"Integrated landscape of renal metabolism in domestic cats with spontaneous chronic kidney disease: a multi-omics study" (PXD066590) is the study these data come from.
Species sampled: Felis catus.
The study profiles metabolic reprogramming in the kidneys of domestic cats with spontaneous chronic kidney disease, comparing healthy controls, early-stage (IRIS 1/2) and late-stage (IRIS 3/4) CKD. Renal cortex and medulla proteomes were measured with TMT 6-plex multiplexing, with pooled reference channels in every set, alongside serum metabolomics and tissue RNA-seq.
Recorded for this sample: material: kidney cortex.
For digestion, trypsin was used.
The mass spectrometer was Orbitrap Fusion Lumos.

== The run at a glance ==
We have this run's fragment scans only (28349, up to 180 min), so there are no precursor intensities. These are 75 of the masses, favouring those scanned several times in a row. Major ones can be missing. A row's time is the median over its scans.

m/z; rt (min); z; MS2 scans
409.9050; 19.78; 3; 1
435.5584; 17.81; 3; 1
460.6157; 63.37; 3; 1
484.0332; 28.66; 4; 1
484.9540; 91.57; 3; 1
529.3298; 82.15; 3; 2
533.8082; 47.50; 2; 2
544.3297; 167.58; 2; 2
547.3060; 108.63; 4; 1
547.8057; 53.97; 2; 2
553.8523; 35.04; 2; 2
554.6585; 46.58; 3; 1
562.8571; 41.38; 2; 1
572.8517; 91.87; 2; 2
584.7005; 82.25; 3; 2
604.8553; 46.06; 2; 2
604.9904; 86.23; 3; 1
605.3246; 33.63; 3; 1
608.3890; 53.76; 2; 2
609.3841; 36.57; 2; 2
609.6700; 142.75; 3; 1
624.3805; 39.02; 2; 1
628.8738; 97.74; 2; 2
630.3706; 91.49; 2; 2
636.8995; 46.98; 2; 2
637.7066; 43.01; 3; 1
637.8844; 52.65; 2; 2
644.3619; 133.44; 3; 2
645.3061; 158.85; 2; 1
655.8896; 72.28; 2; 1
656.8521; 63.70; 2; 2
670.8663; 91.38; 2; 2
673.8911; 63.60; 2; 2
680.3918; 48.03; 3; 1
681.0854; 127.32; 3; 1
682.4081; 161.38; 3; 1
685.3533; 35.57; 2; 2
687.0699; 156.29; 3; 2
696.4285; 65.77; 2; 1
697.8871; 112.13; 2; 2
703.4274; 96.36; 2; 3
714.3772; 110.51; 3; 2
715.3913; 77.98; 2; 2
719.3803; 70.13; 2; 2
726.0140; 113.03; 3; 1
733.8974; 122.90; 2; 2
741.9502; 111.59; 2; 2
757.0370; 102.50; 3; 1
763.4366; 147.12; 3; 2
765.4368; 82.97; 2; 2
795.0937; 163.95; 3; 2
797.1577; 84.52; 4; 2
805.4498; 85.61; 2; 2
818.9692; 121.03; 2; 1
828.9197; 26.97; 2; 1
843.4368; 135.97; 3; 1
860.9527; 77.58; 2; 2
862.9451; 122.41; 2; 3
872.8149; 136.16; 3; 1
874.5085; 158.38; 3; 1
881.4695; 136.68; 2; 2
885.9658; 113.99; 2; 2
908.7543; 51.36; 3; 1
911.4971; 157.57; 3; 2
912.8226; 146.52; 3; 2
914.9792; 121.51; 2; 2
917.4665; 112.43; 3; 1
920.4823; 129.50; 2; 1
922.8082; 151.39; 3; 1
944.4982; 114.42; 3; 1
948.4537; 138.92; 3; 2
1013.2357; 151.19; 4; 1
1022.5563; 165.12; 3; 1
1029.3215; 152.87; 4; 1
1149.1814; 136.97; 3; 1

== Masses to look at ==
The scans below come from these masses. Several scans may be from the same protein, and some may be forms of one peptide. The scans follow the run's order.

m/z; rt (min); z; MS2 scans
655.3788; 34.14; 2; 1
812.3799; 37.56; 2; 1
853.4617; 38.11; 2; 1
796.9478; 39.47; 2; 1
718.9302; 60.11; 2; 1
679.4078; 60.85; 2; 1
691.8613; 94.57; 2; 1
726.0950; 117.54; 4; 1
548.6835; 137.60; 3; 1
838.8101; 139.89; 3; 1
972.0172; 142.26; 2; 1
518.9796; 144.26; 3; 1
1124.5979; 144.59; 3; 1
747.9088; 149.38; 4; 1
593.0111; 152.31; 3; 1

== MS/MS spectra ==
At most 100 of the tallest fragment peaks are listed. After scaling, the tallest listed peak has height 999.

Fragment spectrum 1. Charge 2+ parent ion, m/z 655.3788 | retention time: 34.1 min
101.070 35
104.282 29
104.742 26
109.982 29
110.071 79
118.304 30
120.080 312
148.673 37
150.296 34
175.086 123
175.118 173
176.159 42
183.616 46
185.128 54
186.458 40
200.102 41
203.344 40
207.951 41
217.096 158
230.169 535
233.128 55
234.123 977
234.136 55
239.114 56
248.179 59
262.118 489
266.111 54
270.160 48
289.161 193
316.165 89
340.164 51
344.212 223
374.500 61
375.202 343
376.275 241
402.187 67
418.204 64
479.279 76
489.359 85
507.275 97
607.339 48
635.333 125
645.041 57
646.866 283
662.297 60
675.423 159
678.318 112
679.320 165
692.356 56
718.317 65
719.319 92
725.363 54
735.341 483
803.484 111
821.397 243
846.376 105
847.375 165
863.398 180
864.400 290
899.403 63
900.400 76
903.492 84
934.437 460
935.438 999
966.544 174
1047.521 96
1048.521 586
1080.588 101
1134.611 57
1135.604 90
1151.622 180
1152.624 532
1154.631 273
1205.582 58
Candidate sequences:
1. (+229.16)-NYQGELK(+229.16) 0.99
Source protein: Elongation factor G, mitochondrial (GFM1, A0ABI7WXX5)
Assignments: 101.070 -> Q immonium, 230.169 -> whole tag, 344.212 -> b1, 376.275 -> y1, 479.279 -> a2, 489.359 -> y2, 507.275 -> b2, 607.339 -> a3, 635.333 -> b3, 646.866 -> p-NH3^2+, 675.423 -> y4, 692.356 -> b4, 803.484 -> y5, 821.397 -> b5, 966.544 -> y6

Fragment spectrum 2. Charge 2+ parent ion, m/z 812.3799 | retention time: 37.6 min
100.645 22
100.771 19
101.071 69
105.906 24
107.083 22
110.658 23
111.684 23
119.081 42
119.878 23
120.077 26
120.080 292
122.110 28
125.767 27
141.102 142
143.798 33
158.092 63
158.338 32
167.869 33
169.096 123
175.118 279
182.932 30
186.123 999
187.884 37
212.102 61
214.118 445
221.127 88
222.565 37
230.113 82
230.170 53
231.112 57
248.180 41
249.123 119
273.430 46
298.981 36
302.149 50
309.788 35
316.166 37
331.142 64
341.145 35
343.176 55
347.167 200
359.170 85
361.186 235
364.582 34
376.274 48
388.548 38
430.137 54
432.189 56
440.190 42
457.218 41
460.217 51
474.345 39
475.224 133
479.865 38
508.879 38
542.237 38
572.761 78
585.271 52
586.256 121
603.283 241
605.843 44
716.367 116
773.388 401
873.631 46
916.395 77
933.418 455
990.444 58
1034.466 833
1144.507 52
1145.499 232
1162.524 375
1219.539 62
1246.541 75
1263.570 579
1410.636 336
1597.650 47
Candidate sequences: unknown

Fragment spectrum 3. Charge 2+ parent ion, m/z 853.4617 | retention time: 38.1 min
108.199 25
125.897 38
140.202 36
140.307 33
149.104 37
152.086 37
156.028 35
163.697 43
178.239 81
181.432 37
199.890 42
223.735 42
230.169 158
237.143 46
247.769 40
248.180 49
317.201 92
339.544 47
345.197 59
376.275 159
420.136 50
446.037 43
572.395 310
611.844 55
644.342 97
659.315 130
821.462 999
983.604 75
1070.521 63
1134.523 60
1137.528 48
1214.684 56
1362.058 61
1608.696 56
Candidate sequences:
1. (+229.16)-DM(+15.99)SGSPASGVPVK(+229.16) 0.90
Source protein: C4a anaphylatoxin (A0ABI7YU38)
Assignments: 230.169 -> whole tag, 317.201 -> a1, 345.197 -> b1, 376.275 -> y1, 572.395 -> y3, 659.315 -> b5-CH4SO, 821.462 -> p-CH4SO^2+, 983.604 -> y8, 1070.521 -> b10-CH4SO, 1134.523 -> b10, 1214.684 -> y11

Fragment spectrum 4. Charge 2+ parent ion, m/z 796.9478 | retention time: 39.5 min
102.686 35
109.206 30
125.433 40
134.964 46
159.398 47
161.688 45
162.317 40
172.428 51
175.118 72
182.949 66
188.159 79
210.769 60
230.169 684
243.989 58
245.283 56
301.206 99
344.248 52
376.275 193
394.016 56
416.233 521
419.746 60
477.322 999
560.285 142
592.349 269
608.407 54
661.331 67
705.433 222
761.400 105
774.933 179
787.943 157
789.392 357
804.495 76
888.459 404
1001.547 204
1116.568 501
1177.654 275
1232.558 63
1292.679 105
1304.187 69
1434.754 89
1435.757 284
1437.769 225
Candidate sequences:
1. (+229.16)-ADGSTQVIDTK(+229.16) 0.99
Source protein: Dihydrolipoyl dehydrogenase (DLD, A0ABI7X6D9)
Assignments: 230.169 -> whole tag, 301.206 -> b1, 376.275 -> y1, 416.233 -> b2, 477.322 -> y2, 560.285 -> b4, 592.349 -> y3, 661.331 -> b5, 705.433 -> y4, 761.400 -> a6, 787.943 -> p-H2O^2+, 789.392 -> b6, 804.495 -> y5, 888.459 -> b7, 1001.547 -> b8, 1116.568 -> b9, 1177.654 -> y9, 1292.679 -> y10

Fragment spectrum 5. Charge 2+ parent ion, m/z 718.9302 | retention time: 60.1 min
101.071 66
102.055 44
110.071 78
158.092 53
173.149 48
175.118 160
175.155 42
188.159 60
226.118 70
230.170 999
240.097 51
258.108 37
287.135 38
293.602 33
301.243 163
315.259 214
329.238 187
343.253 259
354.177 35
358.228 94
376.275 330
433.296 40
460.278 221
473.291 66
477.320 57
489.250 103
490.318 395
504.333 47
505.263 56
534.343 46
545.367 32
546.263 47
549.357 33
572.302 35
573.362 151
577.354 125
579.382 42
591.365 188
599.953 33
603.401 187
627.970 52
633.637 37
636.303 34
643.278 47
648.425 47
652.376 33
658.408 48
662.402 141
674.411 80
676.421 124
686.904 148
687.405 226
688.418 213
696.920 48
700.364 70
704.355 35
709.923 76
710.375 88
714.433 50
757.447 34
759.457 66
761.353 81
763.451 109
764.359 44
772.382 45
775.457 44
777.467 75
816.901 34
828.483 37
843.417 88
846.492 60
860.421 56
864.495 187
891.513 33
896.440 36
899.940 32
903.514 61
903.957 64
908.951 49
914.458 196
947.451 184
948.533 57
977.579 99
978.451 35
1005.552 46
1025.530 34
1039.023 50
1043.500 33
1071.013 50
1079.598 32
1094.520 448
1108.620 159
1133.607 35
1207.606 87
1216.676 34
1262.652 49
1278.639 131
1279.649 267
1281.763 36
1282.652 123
Candidate sequences:
1. (+229.16)-VMLTTAGGTK(+229.16) 0.99
Source protein: Unconventional myosin-VI (MYO6, A0ABI7XDY8)
Assignments: 230.170 -> whole tag, 287.135 -> internal-TAGG, 301.243 -> a1, 329.238 -> b1, 376.275 -> y1, 460.278 -> b2, 477.320 -> y2, 534.343 -> y3, 545.367 -> a3, 573.362 -> b3, 591.365 -> y4, 662.402 -> y5, 674.411 -> b4, 709.923 -> p-H2O^2+, 757.447 -> b5-H2O, 763.451 -> y6, 775.457 -> b5, 828.483 -> b6-H2O, 846.492 -> b6, 864.495 -> y7, 903.514 -> b7, 977.579 -> y8, 1108.620 -> y9

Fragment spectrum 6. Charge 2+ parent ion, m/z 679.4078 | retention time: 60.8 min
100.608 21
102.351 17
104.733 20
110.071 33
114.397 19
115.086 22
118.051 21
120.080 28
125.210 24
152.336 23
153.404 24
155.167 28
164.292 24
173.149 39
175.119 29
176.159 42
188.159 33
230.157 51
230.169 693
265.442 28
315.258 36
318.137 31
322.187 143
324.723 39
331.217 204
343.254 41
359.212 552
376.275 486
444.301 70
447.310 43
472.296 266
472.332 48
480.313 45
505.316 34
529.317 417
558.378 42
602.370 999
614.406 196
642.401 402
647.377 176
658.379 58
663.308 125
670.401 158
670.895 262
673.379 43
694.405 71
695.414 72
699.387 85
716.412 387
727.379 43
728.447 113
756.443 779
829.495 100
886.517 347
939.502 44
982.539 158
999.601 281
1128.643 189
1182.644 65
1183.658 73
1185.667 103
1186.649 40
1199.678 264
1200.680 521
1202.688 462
Candidate sequences:
1. (+229.16)-ELGLNPEK(+229.16) 0.99
Source protein: Acetyl-CoA acetyltransferase 2 (HMGCLL1, A0ABI7Z4M2)
Assignments: 230.169 -> whole tag, 331.217 -> a1, 359.212 -> b1, 376.275 -> y1, 444.301 -> a2, 472.296 -> b2, 505.316 -> y2, 529.317 -> b3, 602.370 -> y3, 614.406 -> a4, 642.401 -> b4, 670.401 -> p-H2O^2+, 670.895 -> p-NH3^2+, 699.387 -> y4-NH3, 716.412 -> y4, 728.447 -> a5, 756.443 -> b5, 829.495 -> y5, 886.517 -> y6, 982.539 -> b7, 999.601 -> y7

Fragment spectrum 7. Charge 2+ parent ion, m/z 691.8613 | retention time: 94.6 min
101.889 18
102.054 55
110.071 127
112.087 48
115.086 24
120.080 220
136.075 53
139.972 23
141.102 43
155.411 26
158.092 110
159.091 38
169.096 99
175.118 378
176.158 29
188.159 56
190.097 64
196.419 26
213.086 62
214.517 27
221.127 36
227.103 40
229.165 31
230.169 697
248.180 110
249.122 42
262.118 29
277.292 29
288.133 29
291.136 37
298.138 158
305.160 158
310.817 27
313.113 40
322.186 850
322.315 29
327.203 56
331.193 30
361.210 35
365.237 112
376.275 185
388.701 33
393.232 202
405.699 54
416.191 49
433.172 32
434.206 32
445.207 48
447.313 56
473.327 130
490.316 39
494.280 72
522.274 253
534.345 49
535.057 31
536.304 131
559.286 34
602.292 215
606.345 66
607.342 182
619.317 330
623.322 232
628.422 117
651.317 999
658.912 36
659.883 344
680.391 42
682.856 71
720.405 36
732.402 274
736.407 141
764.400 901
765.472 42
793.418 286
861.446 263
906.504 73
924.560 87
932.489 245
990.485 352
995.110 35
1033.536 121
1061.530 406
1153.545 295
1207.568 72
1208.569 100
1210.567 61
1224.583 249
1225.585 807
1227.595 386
Candidate sequences:
1. (+229.16)-YEEIPAEFR 0.99
Source protein: Elongation factor G, mitochondrial (GFM1, A0ABI7WXX5)
Assignments: 102.054 -> E immonium, 112.087 -> R-NH3 immonium, 120.080 -> F immonium, 136.075 -> Y immonium, 141.102 -> internal-PA-CO, 158.092 -> y1-NH3, 169.096 -> internal-PA, 175.118 -> y1, 230.169 -> whole tag, 298.138 -> internal-PAE, 305.160 -> y2-NH3, 322.186 -> y2, 365.237 -> a1, 393.232 -> b1, 434.206 -> y3-NH3, 445.207 -> internal-PAEF, 494.280 -> a2, 522.274 -> b2, 602.292 -> y5-NH3, 619.317 -> y5, 623.322 -> a3, 651.317 -> b3, 682.856 -> p-H2O^2+, 732.402 -> y6, 736.407 -> a4, 764.400 -> b4, 861.446 -> b5, 932.489 -> b6, 990.485 -> y8, 1033.536 -> a7, 1061.530 -> b7

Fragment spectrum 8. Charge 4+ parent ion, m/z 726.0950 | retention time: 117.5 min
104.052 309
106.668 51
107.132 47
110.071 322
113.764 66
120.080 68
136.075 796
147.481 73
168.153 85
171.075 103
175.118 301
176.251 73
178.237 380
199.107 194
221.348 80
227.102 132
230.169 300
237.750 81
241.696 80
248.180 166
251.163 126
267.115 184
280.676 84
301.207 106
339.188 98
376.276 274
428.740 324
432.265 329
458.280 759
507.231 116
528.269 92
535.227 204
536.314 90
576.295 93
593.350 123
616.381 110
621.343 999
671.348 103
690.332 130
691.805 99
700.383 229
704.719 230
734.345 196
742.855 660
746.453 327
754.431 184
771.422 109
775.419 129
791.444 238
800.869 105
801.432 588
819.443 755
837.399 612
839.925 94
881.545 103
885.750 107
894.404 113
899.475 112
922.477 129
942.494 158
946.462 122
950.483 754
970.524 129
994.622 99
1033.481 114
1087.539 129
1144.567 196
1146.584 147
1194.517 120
Candidate sequences:
1. (+229.16)-VEYPTMYSTDPENGHLFNC(+57.02)IQR via the M+1 peak 0.99
Source protein: Microsomal glutathione S-transferase 3 (MGST3, A0ABI7W1S3)
Assignments: 104.052 -> M immonium, 110.071 -> H immonium, 120.080 -> F immonium, 136.075 -> Y immonium, 175.118 -> y1, 199.107 -> internal-PT, 227.102 -> internal-PE, 230.169 -> whole tag, 458.280 -> b2, 535.227 -> internal-PENGH, 576.295 -> y4, 593.350 -> a3, 621.343 -> b3, 690.332 -> y5, 700.383 -> b4-H2O, 734.345 -> y12-NH3^2+, 742.855 -> y12^2+, 791.444 -> a5, 801.432 -> b5-H2O, 819.443 -> b5, 837.399 -> y6, 894.404 -> y15^2+, 950.483 -> b6, 1087.539 -> y8, 1144.567 -> y9

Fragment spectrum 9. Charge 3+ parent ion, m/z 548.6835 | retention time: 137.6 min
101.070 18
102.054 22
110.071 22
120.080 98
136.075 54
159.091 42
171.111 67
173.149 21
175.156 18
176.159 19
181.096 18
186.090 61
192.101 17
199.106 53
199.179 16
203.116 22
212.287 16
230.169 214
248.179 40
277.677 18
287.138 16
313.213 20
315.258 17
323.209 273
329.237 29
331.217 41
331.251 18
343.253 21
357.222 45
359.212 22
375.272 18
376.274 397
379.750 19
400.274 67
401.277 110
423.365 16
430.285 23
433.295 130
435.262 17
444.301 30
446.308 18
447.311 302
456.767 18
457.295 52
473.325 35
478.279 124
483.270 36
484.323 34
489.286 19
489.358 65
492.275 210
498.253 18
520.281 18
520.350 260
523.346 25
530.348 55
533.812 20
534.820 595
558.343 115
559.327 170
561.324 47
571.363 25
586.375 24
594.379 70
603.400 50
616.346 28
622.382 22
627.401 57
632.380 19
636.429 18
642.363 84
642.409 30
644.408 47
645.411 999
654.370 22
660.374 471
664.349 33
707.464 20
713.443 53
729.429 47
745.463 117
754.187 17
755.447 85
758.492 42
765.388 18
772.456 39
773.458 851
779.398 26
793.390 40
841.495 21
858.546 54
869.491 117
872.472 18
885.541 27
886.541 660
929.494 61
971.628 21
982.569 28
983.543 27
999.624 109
Candidate sequences:
1. (+229.16)-TLDTLLLPTAK(+229.16) 0.99
Source protein: IQ motif containing GTPase activating protein 2 (IQGAP2, A0ABI7Z515)
Assignments: 171.111 -> internal-PT-CO, 181.096 -> internal-PT-H2O, 199.106 -> internal-PT, 230.169 -> whole tag, 323.209 -> y4^2+, 331.217 -> b1, 376.274 -> y1, 379.750 -> y5^2+, 430.285 -> y2-NH3, 444.301 -> b2, 447.311 -> y2, 484.323 -> y7-NH3^2+, 530.348 -> y3-H2O, 559.327 -> b3, 627.401 -> y4-H2O, 632.380 -> a4, 642.363 -> b4-H2O, 645.411 -> y4, 660.374 -> b4, 745.463 -> a5, 755.447 -> b5-H2O, 758.492 -> y5, 773.458 -> b5, 858.546 -> a6, 886.541 -> b6, 971.628 -> a7, 999.624 -> b7

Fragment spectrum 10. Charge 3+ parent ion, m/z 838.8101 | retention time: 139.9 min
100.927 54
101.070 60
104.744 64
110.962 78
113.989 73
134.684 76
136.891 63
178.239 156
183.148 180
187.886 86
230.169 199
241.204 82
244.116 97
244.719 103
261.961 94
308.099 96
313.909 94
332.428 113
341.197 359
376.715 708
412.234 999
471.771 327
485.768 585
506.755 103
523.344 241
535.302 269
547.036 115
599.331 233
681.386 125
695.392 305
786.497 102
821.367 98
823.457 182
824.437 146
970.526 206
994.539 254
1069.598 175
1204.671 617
Candidate sequences:
1. (+229.16)-LSHNAAFVQIPIGLEGDFK(+229.16) 0.99
Source protein: Elongation factor G, mitochondrial (GFM1, A0ABI7WXX5)
Assignments: 101.070 -> Q immonium, 230.169 -> whole tag, 341.197 -> b4^2+, 376.715 -> b5^2+, 412.234 -> b6^2+, 485.768 -> b7^2+, 523.344 -> y2, 535.302 -> b8^2+, 599.331 -> b9^2+, 681.386 -> b4, 695.392 -> y4, 823.457 -> b6, 824.437 -> y5, 970.526 -> b7, 994.539 -> y7, 1069.598 -> b8, 1204.671 -> y9

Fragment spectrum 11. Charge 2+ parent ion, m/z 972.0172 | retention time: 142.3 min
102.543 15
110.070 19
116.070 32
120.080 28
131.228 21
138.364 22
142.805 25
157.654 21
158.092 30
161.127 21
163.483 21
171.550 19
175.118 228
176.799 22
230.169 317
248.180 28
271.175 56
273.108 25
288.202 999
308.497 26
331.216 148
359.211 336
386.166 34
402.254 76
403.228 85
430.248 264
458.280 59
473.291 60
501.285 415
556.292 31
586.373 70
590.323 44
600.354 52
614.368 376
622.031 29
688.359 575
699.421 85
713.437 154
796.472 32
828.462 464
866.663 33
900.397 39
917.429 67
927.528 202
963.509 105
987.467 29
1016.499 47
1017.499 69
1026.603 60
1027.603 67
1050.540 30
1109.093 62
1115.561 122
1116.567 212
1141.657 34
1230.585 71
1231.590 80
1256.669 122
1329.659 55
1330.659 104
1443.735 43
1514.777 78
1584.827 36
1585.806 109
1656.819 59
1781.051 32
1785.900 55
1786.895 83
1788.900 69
Candidate sequences:
1. (+229.16)-EAALVDVVNDGVEDLR 0.99
Source protein: glutathione transferase (GSTP1, A0ABI7Z468)
Assignments: 158.092 -> y1-NH3, 175.118 -> y1, 230.169 -> whole tag, 271.175 -> y2-NH3, 288.202 -> y2, 331.216 -> a1, 359.211 -> b1, 386.166 -> internal-VNDG, 402.254 -> a2, 403.228 -> y3, 430.248 -> b2, 473.291 -> a3, 501.285 -> b3, 586.373 -> a4, 614.368 -> b4, 688.359 -> y6, 713.437 -> b5, 828.462 -> b6, 900.397 -> y8-NH3, 917.429 -> y8, 927.528 -> b7, 963.509 -> p-NH3^2+, 1016.499 -> y9, 1026.603 -> b8, 1027.603 -> b8 isotope, 1115.561 -> y10, 1230.585 -> y11, 1231.590 -> y11 isotope, 1329.659 -> y12, 1584.827 -> y15

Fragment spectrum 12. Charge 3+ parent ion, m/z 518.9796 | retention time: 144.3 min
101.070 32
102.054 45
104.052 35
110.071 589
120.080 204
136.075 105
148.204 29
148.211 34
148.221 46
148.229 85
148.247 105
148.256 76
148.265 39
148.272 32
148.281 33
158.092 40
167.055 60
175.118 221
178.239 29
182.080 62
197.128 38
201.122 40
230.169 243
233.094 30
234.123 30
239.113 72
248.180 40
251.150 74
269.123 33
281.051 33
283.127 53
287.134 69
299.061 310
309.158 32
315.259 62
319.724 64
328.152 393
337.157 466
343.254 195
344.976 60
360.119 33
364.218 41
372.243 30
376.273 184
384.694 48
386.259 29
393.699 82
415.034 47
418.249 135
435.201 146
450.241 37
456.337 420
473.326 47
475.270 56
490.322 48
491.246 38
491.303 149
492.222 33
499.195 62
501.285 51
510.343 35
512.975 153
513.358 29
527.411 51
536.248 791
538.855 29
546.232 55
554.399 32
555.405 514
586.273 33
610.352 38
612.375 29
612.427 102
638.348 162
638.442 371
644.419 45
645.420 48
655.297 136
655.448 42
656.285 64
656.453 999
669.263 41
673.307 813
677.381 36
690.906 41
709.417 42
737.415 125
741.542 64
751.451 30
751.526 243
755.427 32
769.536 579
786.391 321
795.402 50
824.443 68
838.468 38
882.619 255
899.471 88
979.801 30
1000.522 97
Candidate sequences:
1. (+229.16)-ILVTLLHTMER 0.99
Source protein: Acetyl-CoA acetyltransferase 2 (HMGCLL1, A0ABI7Z4M2)
Assignments: 102.054 -> E immonium, 104.052 -> M immonium, 110.071 -> H immonium, 158.092 -> y1-NH3, 175.118 -> y1, 201.122 -> internal-VT, 230.169 -> whole tag, 233.094 -> internal-TM, 239.113 -> internal-HT, 251.150 -> internal-LH, 287.134 -> y2-NH3, 315.259 -> a1, 328.152 -> y5-H2O^2+, 337.157 -> y5^2+, 343.254 -> b1, 384.694 -> y6-H2O^2+, 393.699 -> y6^2+, 435.201 -> y3, 450.241 -> y7^2+, 456.337 -> b2, 499.195 -> internal-HTME, 510.343 -> b7^2+, 512.975 -> p-H2O^3+, 527.411 -> a3, 536.248 -> y4, 555.405 -> b3, 638.442 -> b4-H2O, 655.297 -> y5-H2O, 656.285 -> y5-NH3, 656.453 -> b4, 673.307 -> y5, 690.906 -> b10^2+, 741.542 -> a5, 751.526 -> b5-H2O, 769.536 -> b5, 786.391 -> y6, 882.619 -> b6, 899.471 -> y7, 1000.522 -> y8

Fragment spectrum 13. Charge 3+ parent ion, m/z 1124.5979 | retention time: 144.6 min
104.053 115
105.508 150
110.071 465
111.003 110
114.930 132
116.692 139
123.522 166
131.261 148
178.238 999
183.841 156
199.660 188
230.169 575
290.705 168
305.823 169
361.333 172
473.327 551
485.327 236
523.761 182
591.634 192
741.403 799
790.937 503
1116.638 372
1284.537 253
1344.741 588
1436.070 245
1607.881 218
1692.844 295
Candidate sequences:
1. (+229.16)-AALAGGTTMIIDHVVPEPEASLTEAYEK(+229.16) 0.60
2. another sequence or form 0.40
Source protein: Amidohydrolase-related domain-containing protein (DPYSL3, A0ABI7Z0G8), if the peptide is right
Assignments: 104.053 -> M immonium, 110.071 -> H immonium, 230.169 -> whole tag, 485.327 -> b3, 741.403 -> b13^2+, 790.937 -> b14^2+, 1116.638 -> b10, 1344.741 -> b12, 1692.844 -> y13

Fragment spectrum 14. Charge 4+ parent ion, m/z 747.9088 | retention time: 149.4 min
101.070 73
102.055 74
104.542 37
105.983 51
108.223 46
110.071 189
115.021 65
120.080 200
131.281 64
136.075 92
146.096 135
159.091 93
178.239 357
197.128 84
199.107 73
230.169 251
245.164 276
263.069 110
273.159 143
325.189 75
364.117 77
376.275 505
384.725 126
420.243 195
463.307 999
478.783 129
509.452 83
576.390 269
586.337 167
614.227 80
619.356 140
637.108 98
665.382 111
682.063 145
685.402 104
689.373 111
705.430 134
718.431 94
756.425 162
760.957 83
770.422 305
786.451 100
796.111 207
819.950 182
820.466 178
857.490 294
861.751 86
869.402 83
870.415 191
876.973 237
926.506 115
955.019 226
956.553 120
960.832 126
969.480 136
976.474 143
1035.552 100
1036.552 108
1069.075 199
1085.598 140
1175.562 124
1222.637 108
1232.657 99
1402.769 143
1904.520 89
Candidate sequences:
1. (+229.16)-LGADVTAVEFLGHVGGVGIDM(+15.99)EISK(+229.16) 0.99
Source protein: Dihydrolipoyl dehydrogenase (DLD, A0ABI7X6D9)
Assignments: 102.055 -> E immonium, 110.071 -> H immonium, 120.080 -> F immonium, 230.169 -> whole tag, 263.069 -> internal-DM(+15.99), 376.275 -> y1, 463.307 -> y2, 576.390 -> y3, 586.337 -> b4, 685.402 -> b5, 705.430 -> y4, 770.422 -> b13^2+, 786.451 -> b6, 819.950 -> b14^2+, 857.490 -> b7, 876.973 -> b16^2+, 926.506 -> b17^2+, 955.019 -> b18^2+, 956.553 -> b8, 1069.075 -> b20^2+, 1085.598 -> b9, 1232.657 -> b10, 1402.769 -> b12
Apparently also in the isolation window: (+229.16)-YYGGAEVVDEIELLC(+57.02)QR, 3+, precursor 748.38. Ions: 689.373 -> y5, 870.415 -> b6, 969.480 -> b7, 1175.562 -> y9

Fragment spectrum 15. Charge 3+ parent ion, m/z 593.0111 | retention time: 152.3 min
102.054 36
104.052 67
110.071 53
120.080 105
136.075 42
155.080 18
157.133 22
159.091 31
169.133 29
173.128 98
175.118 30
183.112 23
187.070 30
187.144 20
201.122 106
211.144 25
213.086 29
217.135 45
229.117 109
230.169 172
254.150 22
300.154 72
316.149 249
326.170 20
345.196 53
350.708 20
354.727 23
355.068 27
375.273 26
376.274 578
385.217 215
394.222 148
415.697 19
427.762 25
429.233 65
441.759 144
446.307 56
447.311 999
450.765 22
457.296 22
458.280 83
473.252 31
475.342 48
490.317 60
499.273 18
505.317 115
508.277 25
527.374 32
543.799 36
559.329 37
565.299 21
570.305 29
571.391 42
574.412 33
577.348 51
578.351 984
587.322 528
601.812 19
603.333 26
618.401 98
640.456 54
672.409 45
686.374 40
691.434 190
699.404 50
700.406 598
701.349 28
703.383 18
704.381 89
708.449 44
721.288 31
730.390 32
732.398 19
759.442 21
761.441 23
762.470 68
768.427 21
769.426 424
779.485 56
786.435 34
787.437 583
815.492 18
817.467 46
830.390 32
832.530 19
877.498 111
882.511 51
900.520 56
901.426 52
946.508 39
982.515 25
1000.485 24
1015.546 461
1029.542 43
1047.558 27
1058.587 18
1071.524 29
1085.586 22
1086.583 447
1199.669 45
Candidate sequences:
1. (+229.16)-DLEISIDALMAK(+229.16) 0.99
Source protein: Unconventional myosin-VI (MYO6, A0ABI7XDY8)
Assignments: 102.054 -> E immonium, 104.052 -> M immonium, 173.128 -> internal-IS-CO, 183.112 -> internal-IS-H2O, 187.070 -> internal-DA, 201.122 -> internal-IS, 229.117 -> internal-ID, 230.169 -> whole tag, 300.154 -> internal-IDA, 316.149 -> internal-SID, 345.196 -> b1, 376.274 -> y1, 429.233 -> internal-ISID, 447.311 -> y2, 458.280 -> b2, 559.329 -> a3, 578.351 -> y3, 587.322 -> b3, 672.409 -> a4, 691.434 -> y4, 700.406 -> b4, 759.442 -> a5, 762.470 -> y5, 769.426 -> b5-H2O, 787.437 -> b5, 877.498 -> y6, 882.511 -> b6-H2O, 900.520 -> b6, 1015.546 -> b7, 1058.587 -> a8, 1086.583 -> b8, 1199.669 -> b9
Apparently also in the isolation window: (+229.16)-QDPMEAVAHILGIR, 3+, precursor 593.66. Ions: 175.118 -> y1, 473.252 -> b2, 570.305 -> b3, 571.391 -> y5, 701.349 -> b4, 708.449 -> y6, 779.485 -> y7, 830.390 -> b5, 901.426 -> b6, 1071.524 -> b8

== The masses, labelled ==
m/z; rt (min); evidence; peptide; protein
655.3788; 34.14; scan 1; (+229.16)-NYQGELK(+229.16); GFM1
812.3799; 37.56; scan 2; not assigned; -
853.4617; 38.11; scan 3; (+229.16)-DM(+15.99)SGSPASGVPVK(+229.16); C4a anaphylatoxin (A0ABI7YU38)
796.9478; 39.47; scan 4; (+229.16)-ADGSTQVIDTK(+229.16); DLD
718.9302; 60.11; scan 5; (+229.16)-VMLTTAGGTK(+229.16); MYO6
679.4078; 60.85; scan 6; (+229.16)-ELGLNPEK(+229.16); HMGCLL1
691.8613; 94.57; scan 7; (+229.16)-YEEIPAEFR; GFM1
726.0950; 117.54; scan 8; (+229.16)-VEYPTMYSTDPENGHLFNC(+57.02)IQR via the M+1 peak; MGST3
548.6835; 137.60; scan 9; (+229.16)-TLDTLLLPTAK(+229.16); IQGAP2
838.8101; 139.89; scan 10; (+229.16)-LSHNAAFVQIPIGLEGDFK(+229.16); GFM1
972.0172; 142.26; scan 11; (+229.16)-EAALVDVVNDGVEDLR; GSTP1
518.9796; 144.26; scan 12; (+229.16)-ILVTLLHTMER; HMGCLL1
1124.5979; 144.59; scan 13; (+229.16)-AALAGGTTMIIDHVVPEPEASLTEAYEK(+229.16) (uncertain); DPYSL3, if the peptide is right
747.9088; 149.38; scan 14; (+229.16)-LGADVTAVEFLGHVGGVGIDM(+15.99)EISK(+229.16); DLD
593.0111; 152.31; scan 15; (+229.16)-DLEISIDALMAK(+229.16); MYO6

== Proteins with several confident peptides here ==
- Scans 1, 7 and 10: 3 peptides of Elongation factor G, mitochondrial (GFM1, A0ABI7WXX5). These scans cover residues 197-215, 238-246 and 376-382 of its 754 residues.
- Scans 4 and 14: 2 peptides of Dihydrolipoyl dehydrogenase (DLD, A0ABI7X6D9). These scans cover residues 167-177 and 235-259 of its 509 residues.
- Scans 5 and 15: 2 peptides of Unconventional myosin-VI (MYO6, A0ABI7XDY8). These scans cover residues 394-403 and 873-884 of its 1294 residues.
- Scans 6 and 12: 2 peptides of Acetyl-CoA acetyltransferase 2 (HMGCLL1, A0ABI7Z4M2). These scans cover residues 453-460 and 481-491 of its 516 residues.